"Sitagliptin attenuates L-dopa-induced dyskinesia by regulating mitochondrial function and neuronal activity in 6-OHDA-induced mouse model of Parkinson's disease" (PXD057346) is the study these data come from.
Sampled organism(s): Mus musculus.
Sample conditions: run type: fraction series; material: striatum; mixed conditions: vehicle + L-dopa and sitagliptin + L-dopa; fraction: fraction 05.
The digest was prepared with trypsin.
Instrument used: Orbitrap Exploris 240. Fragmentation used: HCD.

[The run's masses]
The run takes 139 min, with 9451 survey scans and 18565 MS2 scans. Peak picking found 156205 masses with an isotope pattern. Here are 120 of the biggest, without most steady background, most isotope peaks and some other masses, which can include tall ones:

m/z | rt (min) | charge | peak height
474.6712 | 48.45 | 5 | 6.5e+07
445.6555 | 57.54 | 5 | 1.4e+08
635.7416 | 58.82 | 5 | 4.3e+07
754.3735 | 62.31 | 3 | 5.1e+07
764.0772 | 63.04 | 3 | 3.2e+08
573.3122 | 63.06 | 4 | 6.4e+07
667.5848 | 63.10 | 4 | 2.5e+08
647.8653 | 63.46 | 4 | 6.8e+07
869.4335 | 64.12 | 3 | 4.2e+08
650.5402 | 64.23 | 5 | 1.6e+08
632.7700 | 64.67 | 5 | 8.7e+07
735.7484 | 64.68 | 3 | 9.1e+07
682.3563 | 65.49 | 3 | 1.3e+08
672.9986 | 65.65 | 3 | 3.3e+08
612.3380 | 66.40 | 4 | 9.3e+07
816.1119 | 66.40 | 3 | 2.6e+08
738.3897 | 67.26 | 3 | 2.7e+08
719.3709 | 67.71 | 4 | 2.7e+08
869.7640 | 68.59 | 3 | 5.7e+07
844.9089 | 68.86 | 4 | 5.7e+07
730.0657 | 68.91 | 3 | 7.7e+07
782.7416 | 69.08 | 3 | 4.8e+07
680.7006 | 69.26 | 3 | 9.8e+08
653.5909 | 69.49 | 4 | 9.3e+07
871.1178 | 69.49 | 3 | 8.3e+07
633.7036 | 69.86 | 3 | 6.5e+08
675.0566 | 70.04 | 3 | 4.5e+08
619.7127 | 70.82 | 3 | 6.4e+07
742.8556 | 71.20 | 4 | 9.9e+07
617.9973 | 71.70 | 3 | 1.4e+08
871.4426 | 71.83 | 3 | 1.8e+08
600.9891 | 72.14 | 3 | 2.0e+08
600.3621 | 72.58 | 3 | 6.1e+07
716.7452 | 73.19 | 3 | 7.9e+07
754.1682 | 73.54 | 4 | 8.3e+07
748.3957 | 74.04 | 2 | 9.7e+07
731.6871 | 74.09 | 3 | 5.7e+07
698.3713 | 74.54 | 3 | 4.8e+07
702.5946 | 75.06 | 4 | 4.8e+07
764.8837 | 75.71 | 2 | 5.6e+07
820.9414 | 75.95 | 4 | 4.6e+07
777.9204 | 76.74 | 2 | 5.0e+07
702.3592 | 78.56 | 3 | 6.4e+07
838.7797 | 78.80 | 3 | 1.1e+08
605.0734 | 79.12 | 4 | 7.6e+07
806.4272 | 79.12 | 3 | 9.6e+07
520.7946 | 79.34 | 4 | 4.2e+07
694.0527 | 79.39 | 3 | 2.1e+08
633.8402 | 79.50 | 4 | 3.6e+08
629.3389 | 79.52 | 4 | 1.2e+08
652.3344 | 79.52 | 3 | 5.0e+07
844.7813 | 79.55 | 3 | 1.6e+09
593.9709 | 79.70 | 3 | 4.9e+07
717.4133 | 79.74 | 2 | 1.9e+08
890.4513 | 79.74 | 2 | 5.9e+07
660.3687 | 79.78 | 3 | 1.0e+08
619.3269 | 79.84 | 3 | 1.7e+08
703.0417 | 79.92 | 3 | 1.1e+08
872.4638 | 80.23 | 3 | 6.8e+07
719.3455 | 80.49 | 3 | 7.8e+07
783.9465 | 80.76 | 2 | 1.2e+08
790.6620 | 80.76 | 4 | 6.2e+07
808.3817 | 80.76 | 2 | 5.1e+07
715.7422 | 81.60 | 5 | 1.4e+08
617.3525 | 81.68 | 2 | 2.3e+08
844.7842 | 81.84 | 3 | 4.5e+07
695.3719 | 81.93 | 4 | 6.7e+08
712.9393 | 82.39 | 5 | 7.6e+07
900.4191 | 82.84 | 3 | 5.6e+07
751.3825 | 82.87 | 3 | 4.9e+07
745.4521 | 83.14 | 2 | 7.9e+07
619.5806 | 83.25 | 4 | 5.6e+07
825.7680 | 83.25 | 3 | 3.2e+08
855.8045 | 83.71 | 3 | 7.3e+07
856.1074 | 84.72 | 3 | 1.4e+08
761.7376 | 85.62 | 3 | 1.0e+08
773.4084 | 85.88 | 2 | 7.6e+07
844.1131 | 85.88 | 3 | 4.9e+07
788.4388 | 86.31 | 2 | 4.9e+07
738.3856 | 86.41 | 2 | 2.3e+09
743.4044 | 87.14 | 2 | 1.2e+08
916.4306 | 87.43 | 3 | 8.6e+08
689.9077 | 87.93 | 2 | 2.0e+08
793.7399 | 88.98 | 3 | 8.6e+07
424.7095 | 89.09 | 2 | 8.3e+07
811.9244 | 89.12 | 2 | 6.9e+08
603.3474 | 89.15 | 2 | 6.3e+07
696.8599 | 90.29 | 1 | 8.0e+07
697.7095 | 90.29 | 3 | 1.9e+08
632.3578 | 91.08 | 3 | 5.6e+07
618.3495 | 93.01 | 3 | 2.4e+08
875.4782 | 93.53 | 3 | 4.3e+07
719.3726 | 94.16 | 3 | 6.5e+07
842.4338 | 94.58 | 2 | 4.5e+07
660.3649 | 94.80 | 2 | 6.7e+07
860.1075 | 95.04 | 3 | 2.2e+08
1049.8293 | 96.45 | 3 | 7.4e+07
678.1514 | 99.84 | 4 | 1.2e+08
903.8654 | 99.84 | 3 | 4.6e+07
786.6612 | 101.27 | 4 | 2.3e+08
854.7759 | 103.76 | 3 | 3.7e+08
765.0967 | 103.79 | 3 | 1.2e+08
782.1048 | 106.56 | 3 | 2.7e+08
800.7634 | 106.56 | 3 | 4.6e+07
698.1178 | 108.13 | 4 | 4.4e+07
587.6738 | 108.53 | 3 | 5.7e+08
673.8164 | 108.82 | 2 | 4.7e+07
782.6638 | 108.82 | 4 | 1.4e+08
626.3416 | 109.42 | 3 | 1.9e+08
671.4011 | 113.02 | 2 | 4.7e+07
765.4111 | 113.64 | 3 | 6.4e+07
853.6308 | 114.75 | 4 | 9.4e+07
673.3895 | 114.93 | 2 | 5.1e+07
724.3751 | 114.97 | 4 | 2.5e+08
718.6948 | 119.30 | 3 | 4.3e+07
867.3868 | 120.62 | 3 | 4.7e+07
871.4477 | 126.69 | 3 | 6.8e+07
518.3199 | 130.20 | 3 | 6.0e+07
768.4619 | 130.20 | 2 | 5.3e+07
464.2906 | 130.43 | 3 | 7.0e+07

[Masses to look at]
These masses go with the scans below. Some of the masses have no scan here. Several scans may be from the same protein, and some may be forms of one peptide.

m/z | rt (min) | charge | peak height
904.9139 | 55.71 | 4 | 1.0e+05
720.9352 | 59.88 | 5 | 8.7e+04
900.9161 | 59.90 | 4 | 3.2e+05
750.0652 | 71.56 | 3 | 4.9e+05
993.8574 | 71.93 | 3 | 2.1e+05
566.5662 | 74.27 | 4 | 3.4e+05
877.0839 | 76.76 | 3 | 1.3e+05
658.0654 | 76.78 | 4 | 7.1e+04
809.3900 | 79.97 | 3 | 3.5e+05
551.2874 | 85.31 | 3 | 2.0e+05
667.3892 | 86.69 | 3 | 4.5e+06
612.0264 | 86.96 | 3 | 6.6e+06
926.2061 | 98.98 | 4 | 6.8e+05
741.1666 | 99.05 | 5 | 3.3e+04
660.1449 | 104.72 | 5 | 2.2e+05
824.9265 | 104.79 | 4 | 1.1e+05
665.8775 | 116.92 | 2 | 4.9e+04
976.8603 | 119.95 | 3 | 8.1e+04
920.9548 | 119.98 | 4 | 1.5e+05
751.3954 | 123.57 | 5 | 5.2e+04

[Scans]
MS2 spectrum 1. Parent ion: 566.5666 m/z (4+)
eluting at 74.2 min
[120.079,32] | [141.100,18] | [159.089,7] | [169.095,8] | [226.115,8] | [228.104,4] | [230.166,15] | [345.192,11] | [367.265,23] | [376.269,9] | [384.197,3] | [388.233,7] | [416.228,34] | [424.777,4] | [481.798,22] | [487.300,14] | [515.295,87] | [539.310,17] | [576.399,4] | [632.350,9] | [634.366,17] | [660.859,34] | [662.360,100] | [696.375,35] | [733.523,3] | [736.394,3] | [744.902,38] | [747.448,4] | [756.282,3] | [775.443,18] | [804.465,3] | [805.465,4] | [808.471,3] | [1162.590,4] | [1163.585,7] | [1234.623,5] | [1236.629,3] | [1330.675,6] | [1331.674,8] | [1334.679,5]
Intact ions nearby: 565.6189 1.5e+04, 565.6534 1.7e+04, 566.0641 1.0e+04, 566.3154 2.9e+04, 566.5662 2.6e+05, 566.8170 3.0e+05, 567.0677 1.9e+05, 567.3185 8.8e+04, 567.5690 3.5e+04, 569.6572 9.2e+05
Putative peptide: [TMT6plex]-DAVFIPAGWDNDK[TMT6plex]K[TMT6plex] - 0.99
Protein: Cytoplasmic dynein 1 light intermediate chain 1 (Dync1li1, Q8R1Q8)
Identified fragments: {"120.079": "immonium F", "141.100": "int PA-CO", "159.089": "immonium W", "169.095": "int PA", "226.115": "int PAG", "230.166": "whole tag", "345.192": "b1", "367.265": "y2 2+", "376.269": "y1", "388.233": "a2", "416.228": "b2", "424.777": "y3 2+", "481.798": "y4 2+", "487.300": "a3", "515.295": "b3", "539.310": "y5 2+", "632.350": "y6 2+", "634.366": "a4", "660.859": "y7 2+", "662.360": "b4", "696.375": "y8 2+", "733.523": "y2", "736.394": "y9-NH3 2+", "744.902": "y9 2+", "747.448": "a5", "775.443": "b5"}

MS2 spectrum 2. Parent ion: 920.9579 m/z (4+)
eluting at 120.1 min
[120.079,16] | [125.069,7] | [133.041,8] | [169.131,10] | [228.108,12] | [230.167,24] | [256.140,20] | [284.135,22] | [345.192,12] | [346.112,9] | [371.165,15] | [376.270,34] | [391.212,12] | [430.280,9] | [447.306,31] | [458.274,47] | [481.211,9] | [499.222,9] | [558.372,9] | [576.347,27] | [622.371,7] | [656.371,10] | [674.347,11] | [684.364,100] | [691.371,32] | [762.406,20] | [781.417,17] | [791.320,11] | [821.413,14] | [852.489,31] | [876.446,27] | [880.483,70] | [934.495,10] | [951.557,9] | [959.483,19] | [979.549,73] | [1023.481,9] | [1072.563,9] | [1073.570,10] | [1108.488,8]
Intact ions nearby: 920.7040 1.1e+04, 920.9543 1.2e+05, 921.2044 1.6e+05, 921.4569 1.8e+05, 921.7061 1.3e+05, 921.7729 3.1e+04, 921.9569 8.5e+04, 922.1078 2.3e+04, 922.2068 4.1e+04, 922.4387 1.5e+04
Putative peptide: [TMT6plex]-DLPEPVVPWSQYEGFLLC[Carbamidomethyl]GQLM[Oxidation]NADEAK[TMT6plex] - 0.90
Protein: Rho GTPase-activating protein 25 (Arhgap25, Q8BYW1)
Identified fragments: {"120.079": "immonium F", "133.041": "immonium C(cam)", "230.167": "whole tag", "256.140": "int PW-CO", "284.135": "int PW", "345.192": "b1", "346.112": "int C[Carbamidomethyl]GQ", "371.165": "int PWS", "376.270": "y1", "430.280": "a2", "447.306": "y2", "458.274": "b2", "499.222": "int PWSQ", "576.347": "y3", "656.371": "a4", "674.347": "y4-NH3", "684.364": "b4", "691.371": "y4", "762.406": "y5", "781.417": "b5", "791.320": "int PWSQYE", "852.489": "a6", "876.446": "y6", "880.483": "b6", "951.557": "a7", "959.483": "y7-CH4SO", "979.549": "b7", "1023.481": "y7", "1072.563": "y8-CH4SO", "1073.570": "y8-CH4SO 13C"}

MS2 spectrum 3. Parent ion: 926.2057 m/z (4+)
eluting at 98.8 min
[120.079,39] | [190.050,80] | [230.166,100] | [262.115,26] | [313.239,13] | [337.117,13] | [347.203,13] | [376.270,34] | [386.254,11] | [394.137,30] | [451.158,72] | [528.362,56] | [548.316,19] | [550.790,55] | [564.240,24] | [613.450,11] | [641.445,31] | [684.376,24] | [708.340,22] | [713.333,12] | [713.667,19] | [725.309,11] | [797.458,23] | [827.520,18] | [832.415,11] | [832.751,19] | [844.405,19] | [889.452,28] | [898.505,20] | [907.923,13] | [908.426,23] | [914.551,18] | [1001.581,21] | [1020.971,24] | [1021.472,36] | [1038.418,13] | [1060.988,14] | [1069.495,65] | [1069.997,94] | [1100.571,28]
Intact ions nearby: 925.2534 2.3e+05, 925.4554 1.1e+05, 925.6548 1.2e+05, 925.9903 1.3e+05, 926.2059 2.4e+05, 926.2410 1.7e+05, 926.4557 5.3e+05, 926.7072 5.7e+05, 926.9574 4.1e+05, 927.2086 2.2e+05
Putative peptide: [Acetyl]-M[Oxidation]FGGLSSWLGLK[TMT6plex]PPEGAAAEGEEPPSRDGDK[TMT6plex] - 0.90
Protein: Synapse-associated protein 1 (Syap1, Q9D5V6)
Identified fragments: {"120.079": "immonium F", "190.050": "b1", "230.166": "whole tag", "262.115": "int FGG", "337.117": "b2", "376.270": "y1", "394.137": "b3", "451.158": "b4", "528.362": "int GLK[TMT6plex]", "548.316": "y3", "550.790": "y8 2+", "564.240": "b5", "641.445": "int LGLK[TMT6plex]", "708.340": "y11 2+", "713.333": "y19 3+", "713.667": "y19 3+ 13C", "832.415": "y20 3+", "832.751": "y20 3+ 13C", "889.452": "y6-NH3", "907.923": "y16 2+", "908.426": "y16 2+ 13C", "1020.971": "y18 2+", "1021.472": "y18 2+ 13C", "1060.988": "y19-NH3 2+", "1069.495": "y19 2+", "1069.997": "y19 2+ 13C", "1100.571": "y8"}

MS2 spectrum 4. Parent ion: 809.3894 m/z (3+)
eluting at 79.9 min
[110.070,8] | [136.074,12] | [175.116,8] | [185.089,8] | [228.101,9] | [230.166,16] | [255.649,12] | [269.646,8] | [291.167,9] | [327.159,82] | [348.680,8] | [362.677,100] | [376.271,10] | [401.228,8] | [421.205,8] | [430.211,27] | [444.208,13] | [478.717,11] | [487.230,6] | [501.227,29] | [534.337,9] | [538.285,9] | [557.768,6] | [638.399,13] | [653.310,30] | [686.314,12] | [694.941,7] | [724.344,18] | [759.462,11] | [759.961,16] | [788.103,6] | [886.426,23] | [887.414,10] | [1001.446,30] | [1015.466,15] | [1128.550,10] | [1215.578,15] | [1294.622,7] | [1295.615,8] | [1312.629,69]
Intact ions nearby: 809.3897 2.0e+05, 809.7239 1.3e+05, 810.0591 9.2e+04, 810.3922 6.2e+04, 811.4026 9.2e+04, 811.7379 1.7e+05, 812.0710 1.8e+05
Putative peptide: [TMT6plex]-GNHDAYNIPSLESIANYYR - 0.99
Protein: Transmembrane protein 62 (Tmem62, Q8BXJ9)
Identified fragments: {"110.070": "immonium H", "136.074": "immonium Y", "175.116": "y1", "185.089": "int PS", "230.166": "whole tag", "269.646": "b3 2+", "327.159": "b4 2+", "362.677": "b5 2+", "401.228": "b2", "444.208": "b6 2+", "501.227": "b7 2+", "538.285": "b3", "557.768": "b8 2+", "653.310": "b4", "686.314": "y5", "724.344": "b5", "886.426": "y7", "887.414": "b6", "1001.446": "b7", "1015.466": "y8", "1128.550": "y9", "1215.578": "y10", "1294.622": "y11-H2O", "1295.615": "y11-NH3", "1312.629": "y11"}

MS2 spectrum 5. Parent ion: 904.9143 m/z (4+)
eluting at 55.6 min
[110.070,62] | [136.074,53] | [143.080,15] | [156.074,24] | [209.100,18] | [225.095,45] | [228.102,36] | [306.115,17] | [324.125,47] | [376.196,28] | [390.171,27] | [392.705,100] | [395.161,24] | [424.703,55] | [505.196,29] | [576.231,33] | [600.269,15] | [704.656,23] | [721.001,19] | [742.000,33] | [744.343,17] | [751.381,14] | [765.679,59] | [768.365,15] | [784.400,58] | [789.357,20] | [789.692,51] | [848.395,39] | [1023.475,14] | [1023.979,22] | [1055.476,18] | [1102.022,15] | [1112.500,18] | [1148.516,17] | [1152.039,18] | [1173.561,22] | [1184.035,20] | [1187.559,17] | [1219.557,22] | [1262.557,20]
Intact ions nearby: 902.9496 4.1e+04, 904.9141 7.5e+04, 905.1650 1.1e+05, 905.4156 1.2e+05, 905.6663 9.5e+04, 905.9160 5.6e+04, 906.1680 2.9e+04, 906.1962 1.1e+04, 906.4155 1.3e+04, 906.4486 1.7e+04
Putative peptide: [TMT6plex]-RAEM[Oxidation]N[Deamidated]GLAAQGRYEGSGDGGAAAQSLYIAN[Deamidated]HAY - 0.90
Protein: Fructose-bisphosphate aldolase C (Aldoc, P05063)
Identified fragments: {"110.070": "immonium H", "136.074": "immonium Y", "324.125": "int AN[Deamidated]H", "390.171": "y3", "395.161": "int AN[Deamidated]HA", "424.703": "b5 2+", "505.196": "y4", "576.231": "y5", "742.000": "b20 3+", "751.381": "b12 2+", "765.679": "b21 3+", "784.400": "b5-CH4SO", "789.357": "b22 3+", "789.692": "b22 3+ 13C", "848.395": "b5", "1055.476": "b18 2+", "1112.500": "b20 2+"}

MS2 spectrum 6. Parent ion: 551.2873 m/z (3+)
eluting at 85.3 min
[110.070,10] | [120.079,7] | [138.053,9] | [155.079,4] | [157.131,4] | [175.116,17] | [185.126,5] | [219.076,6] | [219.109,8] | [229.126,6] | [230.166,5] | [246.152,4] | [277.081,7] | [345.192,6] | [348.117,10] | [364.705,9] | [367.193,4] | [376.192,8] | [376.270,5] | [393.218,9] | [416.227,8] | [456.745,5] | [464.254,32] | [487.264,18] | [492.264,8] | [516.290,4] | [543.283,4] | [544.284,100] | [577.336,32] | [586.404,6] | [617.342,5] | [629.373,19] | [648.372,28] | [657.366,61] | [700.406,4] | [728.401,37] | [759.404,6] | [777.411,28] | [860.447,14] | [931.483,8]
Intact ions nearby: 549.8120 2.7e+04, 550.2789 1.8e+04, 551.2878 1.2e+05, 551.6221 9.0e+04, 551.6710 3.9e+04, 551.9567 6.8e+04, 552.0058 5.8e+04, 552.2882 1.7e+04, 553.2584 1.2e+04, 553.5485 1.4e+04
Putative peptide: [TMT6plex]-DAAGIAM[Oxidation]EAIAFAR - 0.99
Protein: Signal recognition particle receptor subunit alpha (Srpra, Q9DBG7)
Identified fragments: {"120.079": "immonium F", "157.131": "int IA-CO", "175.116": "y1", "185.126": "int IA", "219.076": "int AM[Oxidation]", "219.109": "int AF", "229.126": "y2-NH3", "230.166": "whole tag", "246.152": "y2", "277.081": "int M[Oxidation]E", "345.192": "b1", "348.117": "int AM[Oxidation]E", "376.192": "y3-NH3", "393.218": "y3", "416.227": "b2", "464.254": "y4", "487.264": "b3", "516.290": "a4", "544.284": "b4", "577.336": "y5", "629.373": "a5", "648.372": "y6", "657.366": "b5", "700.406": "a6", "728.401": "b6", "759.404": "y7-H2O", "777.411": "y7", "860.447": "y8-CH4SO", "931.483": "y9-CH4SO"}

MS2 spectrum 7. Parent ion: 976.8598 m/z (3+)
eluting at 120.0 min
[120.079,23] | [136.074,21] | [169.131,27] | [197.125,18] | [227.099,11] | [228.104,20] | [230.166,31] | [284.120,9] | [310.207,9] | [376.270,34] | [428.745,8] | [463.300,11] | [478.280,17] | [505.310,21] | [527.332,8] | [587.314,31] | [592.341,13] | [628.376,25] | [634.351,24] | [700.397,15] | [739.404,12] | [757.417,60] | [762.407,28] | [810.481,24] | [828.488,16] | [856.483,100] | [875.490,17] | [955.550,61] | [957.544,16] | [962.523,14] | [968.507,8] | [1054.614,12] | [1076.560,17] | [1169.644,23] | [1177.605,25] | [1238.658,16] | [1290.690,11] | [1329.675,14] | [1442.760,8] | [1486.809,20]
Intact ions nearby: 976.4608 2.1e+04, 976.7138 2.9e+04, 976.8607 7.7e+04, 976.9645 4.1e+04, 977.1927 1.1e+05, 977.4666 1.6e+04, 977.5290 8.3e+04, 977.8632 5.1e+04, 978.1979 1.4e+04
Putative peptide: [TMT6plex]-IEDLGVVVDC[Carbamidomethyl]LPVLTNSLQEEK[TMT6plex] - 0.99
Protein: KATNB1-like protein 1 (Katnbl1, Q9CWJ3)
Identified fragments: {"169.131": "int PV-CO", "197.125": "int PV", "230.166": "whole tag", "310.207": "int LPV", "376.270": "y1", "505.310": "y2", "587.314": "b3", "634.351": "y3", "700.397": "b4", "739.404": "b5-H2O", "757.417": "b5", "762.407": "y4", "828.488": "a6", "856.483": "b6", "875.490": "y5", "955.550": "b7", "962.523": "y6", "1054.614": "b8", "1076.560": "y7", "1169.644": "b9", "1177.605": "y8", "1290.690": "y9", "1329.675": "b10", "1442.760": "b11", "1486.809": "y11"}

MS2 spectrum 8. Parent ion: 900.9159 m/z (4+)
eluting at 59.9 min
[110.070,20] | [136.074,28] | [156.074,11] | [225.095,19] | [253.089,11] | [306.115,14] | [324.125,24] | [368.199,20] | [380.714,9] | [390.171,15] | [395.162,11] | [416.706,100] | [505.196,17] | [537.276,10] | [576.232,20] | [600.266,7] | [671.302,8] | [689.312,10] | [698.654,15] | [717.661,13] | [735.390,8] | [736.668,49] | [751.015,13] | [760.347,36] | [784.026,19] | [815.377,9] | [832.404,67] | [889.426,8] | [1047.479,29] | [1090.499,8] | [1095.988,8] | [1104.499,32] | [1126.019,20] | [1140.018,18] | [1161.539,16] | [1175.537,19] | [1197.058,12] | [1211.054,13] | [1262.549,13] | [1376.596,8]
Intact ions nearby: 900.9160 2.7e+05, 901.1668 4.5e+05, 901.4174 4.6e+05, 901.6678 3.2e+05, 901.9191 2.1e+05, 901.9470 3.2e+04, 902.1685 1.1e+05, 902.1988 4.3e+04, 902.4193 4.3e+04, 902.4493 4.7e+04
Against scan 5, this peptide measures about 15.99 Da lighter. The peaks in common include scan 5's y3, y4 and y5. Moved by the same mass, divided by the ion's charge: that scan's b5 to 832.404, b5 2+ to 416.706, b18 2+ to 1047.479, b20 2+ to 1104.499, b20 3+ to 736.668.
Putative peptide: [TMT6plex]-RAEMN[Deamidated]GLAAQGRYEGSGDGGAAAQSLYIAN[Deamidated]HAY - 0.90
Protein: Fructose-bisphosphate aldolase C (Aldoc, P05063)
Identified fragments: {"110.070": "immonium H", "136.074": "immonium Y", "225.095": "int N[Deamidated]H-CO", "253.089": "int N[Deamidated]H", "324.125": "int AN[Deamidated]H", "390.171": "y3", "395.162": "int AN[Deamidated]HA", "416.706": "b5 2+", "505.196": "y4", "537.276": "b8 2+", "576.232": "y5", "689.312": "y6", "698.654": "b18 3+", "717.661": "b19 3+", "736.668": "b20 3+", "760.347": "b21 3+", "784.026": "b22 3+", "815.377": "b5-NH3", "832.404": "b5", "889.426": "b6", "1047.479": "b18 2+", "1095.988": "b20-NH3 2+", "1104.499": "b20 2+", "1140.018": "b21 2+", "1175.537": "b22 2+", "1211.054": "b23 2+"}

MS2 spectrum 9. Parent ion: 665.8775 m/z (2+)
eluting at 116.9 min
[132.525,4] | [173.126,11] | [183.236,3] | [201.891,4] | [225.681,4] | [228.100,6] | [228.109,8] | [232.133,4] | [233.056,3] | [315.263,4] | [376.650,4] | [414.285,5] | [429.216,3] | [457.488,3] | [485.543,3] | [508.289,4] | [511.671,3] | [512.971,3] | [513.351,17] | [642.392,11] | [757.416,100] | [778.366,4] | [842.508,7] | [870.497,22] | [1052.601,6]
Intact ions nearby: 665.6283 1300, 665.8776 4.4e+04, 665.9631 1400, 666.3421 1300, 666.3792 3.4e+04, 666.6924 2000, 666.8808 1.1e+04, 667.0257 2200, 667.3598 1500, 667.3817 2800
Putative peptide: [TMT6plex]-ALVEDIISLE - 0.99
Protein: Ribosome-recycling factor, mitochondrial (Mrrf, Q9D6S7)
Identified fragments: {"414.285": "b2", "513.351": "b3", "642.392": "b4", "757.416": "b5", "842.508": "a6", "870.497": "b6", "1052.601": "b8-H2O"}

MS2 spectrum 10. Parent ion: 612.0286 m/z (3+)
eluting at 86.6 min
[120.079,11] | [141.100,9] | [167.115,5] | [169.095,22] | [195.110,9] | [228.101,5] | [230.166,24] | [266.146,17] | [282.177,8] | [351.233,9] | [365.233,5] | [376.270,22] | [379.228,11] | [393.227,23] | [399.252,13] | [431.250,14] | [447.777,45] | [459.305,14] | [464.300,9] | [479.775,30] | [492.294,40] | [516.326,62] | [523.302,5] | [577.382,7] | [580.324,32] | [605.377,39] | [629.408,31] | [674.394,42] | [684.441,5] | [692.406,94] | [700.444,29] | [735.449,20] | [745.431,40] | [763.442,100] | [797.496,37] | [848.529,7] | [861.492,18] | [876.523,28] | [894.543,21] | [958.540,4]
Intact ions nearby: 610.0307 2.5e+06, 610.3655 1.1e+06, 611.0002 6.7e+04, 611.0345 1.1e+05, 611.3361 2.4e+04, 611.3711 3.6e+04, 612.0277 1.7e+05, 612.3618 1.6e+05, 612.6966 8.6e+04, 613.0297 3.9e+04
Putative peptide: [TMT6plex]-YVISAIPPALGM[Oxidation]K[TMT6plex] - 0.99
Protein: Amine oxidase [flavin-containing] B (Maob, Q8BW75)
Identified fragments: {"141.100": "int PA-CO", "167.115": "int PP-CO", "169.095": "int PA", "195.110": "int PP", "230.166": "whole tag", "266.146": "int PPA", "282.177": "int AIP", "365.233": "a1", "376.270": "y1", "379.228": "int AIPP", "393.227": "b1", "399.252": "y6-CH4SO 2+", "431.250": "y6 2+", "447.777": "y7-CH4SO 2+", "459.305": "y2-CH4SO", "464.300": "a2", "479.775": "y7 2+", "492.294": "b2", "516.326": "y3-CH4SO", "523.302": "y2", "577.382": "a3", "580.324": "y3", "605.377": "b3", "629.408": "y4-CH4SO", "674.394": "b4-H2O", "692.406": "b4", "700.444": "y5-CH4SO", "735.449": "a5", "745.431": "b5-H2O", "763.442": "b5", "797.496": "y6-CH4SO", "848.529": "a6", "861.492": "y6", "876.523": "b6", "894.543": "y7-CH4SO", "958.540": "y7"}

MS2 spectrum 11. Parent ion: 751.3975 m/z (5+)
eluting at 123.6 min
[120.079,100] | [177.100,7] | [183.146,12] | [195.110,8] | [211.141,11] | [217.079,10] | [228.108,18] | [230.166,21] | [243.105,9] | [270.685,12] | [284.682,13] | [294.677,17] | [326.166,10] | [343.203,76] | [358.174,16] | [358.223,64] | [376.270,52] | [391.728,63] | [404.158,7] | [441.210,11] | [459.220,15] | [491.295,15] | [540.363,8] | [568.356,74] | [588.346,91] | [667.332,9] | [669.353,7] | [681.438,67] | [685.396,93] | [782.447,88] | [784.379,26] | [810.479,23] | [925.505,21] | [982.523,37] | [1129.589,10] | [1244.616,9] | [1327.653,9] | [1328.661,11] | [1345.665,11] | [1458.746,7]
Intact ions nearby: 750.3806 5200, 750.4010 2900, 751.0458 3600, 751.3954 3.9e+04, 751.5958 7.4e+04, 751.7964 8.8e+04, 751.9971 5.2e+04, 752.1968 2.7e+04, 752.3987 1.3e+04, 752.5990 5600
Putative peptide: [TMT6plex]-QPLLEDGFDTIPLM[Oxidation]TPLDVNQLQFPPPDK[TMT6plex] - 0.90
Protein: Neuronal vesicle trafficking-associated protein 1 (Nsg1, Q62092)
Identified fragments: {"120.079": "immonium F", "183.146": "int PL-CO", "195.110": "int PP", "211.141": "int PL", "217.079": "int DT", "230.166": "whole tag", "243.105": "int NQ", "294.677": "y3 2+", "326.166": "int PLD", "343.203": "y4 2+", "358.174": "int PLM[Oxidation]", "358.223": "b1", "376.270": "y1", "391.728": "y5 2+", "459.220": "int PLM[Oxidation]T", "491.295": "y2", "540.363": "a3", "568.356": "b3", "588.346": "y3", "667.332": "int PLDVNQ", "669.353": "int PLM[Oxidation]TPL", "681.438": "b4", "685.396": "y4", "782.447": "y5", "810.479": "b5", "925.505": "b6", "982.523": "b7", "1129.589": "b8", "1244.616": "b9", "1327.653": "b10-H2O", "1328.661": "b10-H2O 13C", "1345.665": "b10", "1458.746": "b11"}

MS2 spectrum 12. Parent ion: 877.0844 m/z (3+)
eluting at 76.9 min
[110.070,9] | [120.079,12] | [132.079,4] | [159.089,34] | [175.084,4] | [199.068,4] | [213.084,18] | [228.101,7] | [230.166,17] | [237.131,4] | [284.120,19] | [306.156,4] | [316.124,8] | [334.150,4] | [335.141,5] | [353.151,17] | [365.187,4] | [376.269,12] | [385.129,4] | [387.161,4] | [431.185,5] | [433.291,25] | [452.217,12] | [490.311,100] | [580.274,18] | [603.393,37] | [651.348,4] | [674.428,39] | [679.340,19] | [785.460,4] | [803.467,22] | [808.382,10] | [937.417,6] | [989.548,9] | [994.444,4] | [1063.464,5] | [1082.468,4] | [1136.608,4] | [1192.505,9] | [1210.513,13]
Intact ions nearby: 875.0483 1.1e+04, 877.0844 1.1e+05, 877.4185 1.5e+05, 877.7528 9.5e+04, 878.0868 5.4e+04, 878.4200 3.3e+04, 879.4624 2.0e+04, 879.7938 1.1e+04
Putative peptide: SQHVQVEEGSEPDAFWEALGGK[TMT6plex] - 0.99
Protein: Gelsolin (Gsn, P13020)
Identified fragments: {"110.070": "immonium H", "120.079": "immonium F", "159.089": "immonium W", "199.068": "b2-NH3", "213.084": "int PD", "230.166": "whole tag", "237.131": "int HV", "284.120": "int PDA", "306.156": "int FW-CO", "316.124": "int WE", "334.150": "int FW", "335.141": "b3-H2O", "353.151": "b3", "365.187": "int QHV", "376.269": "y1", "387.161": "int WEA", "431.185": "int PDAF", "433.291": "y2", "452.217": "b4", "490.311": "y3", "580.274": "b5", "603.393": "y4", "651.348": "a6", "674.428": "y5", "679.340": "b6", "785.460": "y6-H2O", "803.467": "y6", "808.382": "b7", "937.417": "b8", "989.548": "y7", "994.444": "b9", "1063.464": "b10-H2O", "1136.608": "y8", "1192.505": "b11-H2O", "1210.513": "b11"}

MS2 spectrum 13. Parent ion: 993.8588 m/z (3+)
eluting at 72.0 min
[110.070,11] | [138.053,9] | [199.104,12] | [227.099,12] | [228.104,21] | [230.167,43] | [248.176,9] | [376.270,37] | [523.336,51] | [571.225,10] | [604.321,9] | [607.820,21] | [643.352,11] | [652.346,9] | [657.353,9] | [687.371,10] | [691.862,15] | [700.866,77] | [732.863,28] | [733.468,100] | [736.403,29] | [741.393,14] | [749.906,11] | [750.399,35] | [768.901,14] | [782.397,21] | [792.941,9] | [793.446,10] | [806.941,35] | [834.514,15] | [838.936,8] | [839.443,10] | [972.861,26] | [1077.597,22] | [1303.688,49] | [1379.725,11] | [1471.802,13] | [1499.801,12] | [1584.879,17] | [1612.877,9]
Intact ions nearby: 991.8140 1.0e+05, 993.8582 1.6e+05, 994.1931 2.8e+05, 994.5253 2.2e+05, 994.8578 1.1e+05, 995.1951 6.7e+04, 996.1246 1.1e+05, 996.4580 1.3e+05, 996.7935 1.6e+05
Putative peptide: [TMT6plex]-M[Oxidation]QYPRQTQVSVLPEGGETPLFK[TMT6plex] - 0.90
Protein: Gelsolin (Gsn, P13020)
Identified fragments: {"199.104": "int TP", "227.099": "int PE", "230.167": "whole tag", "376.270": "y1", "523.336": "y2", "571.225": "int PEGGET", "604.321": "b3-CH4SO", "652.346": "y10 2+", "732.863": "b10 2+", "733.468": "y4", "749.906": "y12-NH3 2+", "782.397": "b11 2+", "834.514": "y5", "838.936": "b12 2+", "839.443": "b12 2+ 13C", "1077.597": "y8", "1303.688": "y10", "1612.877": "b12-CH4SO"}

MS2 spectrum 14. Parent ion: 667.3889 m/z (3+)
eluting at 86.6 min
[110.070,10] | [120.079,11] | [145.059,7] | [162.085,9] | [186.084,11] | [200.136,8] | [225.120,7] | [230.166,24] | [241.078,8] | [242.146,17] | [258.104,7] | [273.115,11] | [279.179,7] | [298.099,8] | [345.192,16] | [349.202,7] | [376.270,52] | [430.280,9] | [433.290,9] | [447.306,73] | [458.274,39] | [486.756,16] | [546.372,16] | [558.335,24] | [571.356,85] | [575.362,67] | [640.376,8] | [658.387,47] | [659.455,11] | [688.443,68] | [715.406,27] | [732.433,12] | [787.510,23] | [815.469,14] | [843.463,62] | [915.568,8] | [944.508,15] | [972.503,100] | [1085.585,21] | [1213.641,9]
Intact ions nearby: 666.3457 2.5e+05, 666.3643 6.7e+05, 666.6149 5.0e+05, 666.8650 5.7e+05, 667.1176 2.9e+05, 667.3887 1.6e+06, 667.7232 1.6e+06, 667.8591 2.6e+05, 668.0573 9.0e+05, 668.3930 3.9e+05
Putative peptide: [TMT6plex]-DIISGQELQVLQAK[TMT6plex] - 0.99
Protein: Valine--tRNA ligase, mitochondrial (Vars2, Q3U2A8)
Identified fragments: {"145.059": "int SG", "186.084": "int GQ", "230.166": "whole tag", "242.146": "int LQ", "258.104": "int QE", "273.115": "int SGQ", "345.192": "b1", "376.270": "y1", "430.280": "a2", "447.306": "y2", "458.274": "b2", "558.335": "y3-NH3", "571.356": "b3", "575.362": "y3", "640.376": "b4-H2O", "658.387": "b4", "688.443": "y4", "715.406": "b5", "787.510": "y5", "815.469": "a6", "843.463": "b6", "915.568": "y6", "944.508": "a7", "972.503": "b7", "1085.585": "b8", "1213.641": "b9"}

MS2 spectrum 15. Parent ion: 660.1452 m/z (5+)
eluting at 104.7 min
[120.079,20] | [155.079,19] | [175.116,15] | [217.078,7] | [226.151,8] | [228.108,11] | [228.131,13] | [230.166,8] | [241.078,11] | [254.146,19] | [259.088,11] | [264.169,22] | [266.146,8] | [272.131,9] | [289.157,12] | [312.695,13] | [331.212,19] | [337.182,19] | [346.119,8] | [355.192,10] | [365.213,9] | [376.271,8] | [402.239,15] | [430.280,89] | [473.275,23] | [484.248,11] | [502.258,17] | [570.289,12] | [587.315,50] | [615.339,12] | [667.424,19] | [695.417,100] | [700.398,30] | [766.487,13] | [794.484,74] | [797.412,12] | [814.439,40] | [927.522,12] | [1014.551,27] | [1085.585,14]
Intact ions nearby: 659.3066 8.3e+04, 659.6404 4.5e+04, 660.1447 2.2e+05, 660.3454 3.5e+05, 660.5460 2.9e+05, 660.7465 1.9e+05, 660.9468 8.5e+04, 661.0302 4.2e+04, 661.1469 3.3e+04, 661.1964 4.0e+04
Putative peptide: [TMT6plex]-TVPPAVPGVTFLSGGQSEEEASLNLNAINR - 0.90
Protein: Fructose-bisphosphate aldolase C (Aldoc, P05063)
Identified fragments: {"120.079": "immonium F", "155.079": "int PG", "175.116": "y1", "217.078": "int SE", "228.131": "int LN", "230.166": "whole tag", "241.078": "int EE-H2O", "254.146": "int VPG", "259.088": "int EE", "266.146": "int PPA", "272.131": "y2-NH3", "289.157": "y2", "331.212": "b1", "346.119": "int SEE", "355.192": "int PGVT", "365.213": "int VPPA", "402.239": "y3", "430.280": "b2", "473.275": "y4", "502.258": "int PGVTF", "570.289": "y5-NH3", "587.315": "y5", "615.339": "int PGVTFL", "667.424": "a5", "695.417": "b5", "700.398": "y6", "766.487": "a6", "794.484": "b6", "797.412": "y7-NH3", "814.439": "y7", "927.522": "y8", "1014.551": "y9", "1085.585": "y10"}

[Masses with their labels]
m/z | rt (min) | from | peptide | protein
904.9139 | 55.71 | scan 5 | [TMT6plex]-RAEM[Oxidation]N[Deamidated]GLAAQGRYEGSGDGGAAAQSLYIAN[Deamidated]HAY | Aldoc
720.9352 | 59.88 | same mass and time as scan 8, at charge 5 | [TMT6plex]-RAEMN[Deamidated]GLAAQGRYEGSGDGGAAAQSLYIAN[Deamidated]HAY | Aldoc
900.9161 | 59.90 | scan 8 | [TMT6plex]-RAEMN[Deamidated]GLAAQGRYEGSGDGGAAAQSLYIAN[Deamidated]HAY | Aldoc
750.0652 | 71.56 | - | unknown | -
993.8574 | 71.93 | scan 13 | [TMT6plex]-M[Oxidation]QYPRQTQVSVLPEGGETPLFK[TMT6plex] | Gsn
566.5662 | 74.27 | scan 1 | [TMT6plex]-DAVFIPAGWDNDK[TMT6plex]K[TMT6plex] | Dync1li1
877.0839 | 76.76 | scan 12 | SQHVQVEEGSEPDAFWEALGGK[TMT6plex] | Gsn
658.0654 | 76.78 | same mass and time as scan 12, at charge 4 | SQHVQVEEGSEPDAFWEALGGK[TMT6plex] | Gsn
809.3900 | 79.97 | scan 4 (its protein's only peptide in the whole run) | [TMT6plex]-GNHDAYNIPSLESIANYYR | Tmem62 (rests on one peptide)
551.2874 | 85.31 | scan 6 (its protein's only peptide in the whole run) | [TMT6plex]-DAAGIAM[Oxidation]EAIAFAR | Srpra (rests on one peptide)
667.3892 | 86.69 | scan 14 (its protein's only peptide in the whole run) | [TMT6plex]-DIISGQELQVLQAK[TMT6plex] | Vars2 (rests on one peptide)
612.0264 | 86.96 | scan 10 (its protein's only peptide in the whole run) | [TMT6plex]-YVISAIPPALGM[Oxidation]K[TMT6plex] | Maob (rests on one peptide)
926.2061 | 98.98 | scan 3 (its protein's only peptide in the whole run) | [Acetyl]-M[Oxidation]FGGLSSWLGLK[TMT6plex]PPEGAAAEGEEPPSRDGDK[TMT6plex] | Syap1 (rests on one peptide)
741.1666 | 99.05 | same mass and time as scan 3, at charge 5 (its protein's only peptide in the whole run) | [Acetyl]-M[Oxidation]FGGLSSWLGLK[TMT6plex]PPEGAAAEGEEPPSRDGDK[TMT6plex] | Syap1 (rests on one peptide)
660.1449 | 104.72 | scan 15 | [TMT6plex]-TVPPAVPGVTFLSGGQSEEEASLNLNAINR | Aldoc
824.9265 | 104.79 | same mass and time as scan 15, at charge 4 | [TMT6plex]-TVPPAVPGVTFLSGGQSEEEASLNLNAINR | Aldoc
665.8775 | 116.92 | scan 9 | [TMT6plex]-ALVEDIISLE | Mrrf
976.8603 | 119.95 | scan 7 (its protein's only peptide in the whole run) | [TMT6plex]-IEDLGVVVDC[Carbamidomethyl]LPVLTNSLQEEK[TMT6plex] | Katnbl1 (rests on one peptide)
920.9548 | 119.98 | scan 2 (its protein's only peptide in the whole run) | [TMT6plex]-DLPEPVVPWSQYEGFLLC[Carbamidomethyl]GQLM[Oxidation]NADEAK[TMT6plex] | Arhgap25 (rests on one peptide)
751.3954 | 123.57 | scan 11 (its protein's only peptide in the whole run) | [TMT6plex]-QPLLEDGFDTIPLM[Oxidation]TPLDVNQLQFPPPDK[TMT6plex] | Nsg1 (rests on one peptide)

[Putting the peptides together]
- Scans 5, 8 and 15: 2 peptides of Fructose-bisphosphate aldolase C (Aldoc, P05063). These scans cover residues 260-289 and 331-363 of its 363 residues.
- Scans 12 and 13: 2 peptides of Gelsolin (Gsn, P13020). These scans cover residues 367-388 and 625-646 of its 780 residues.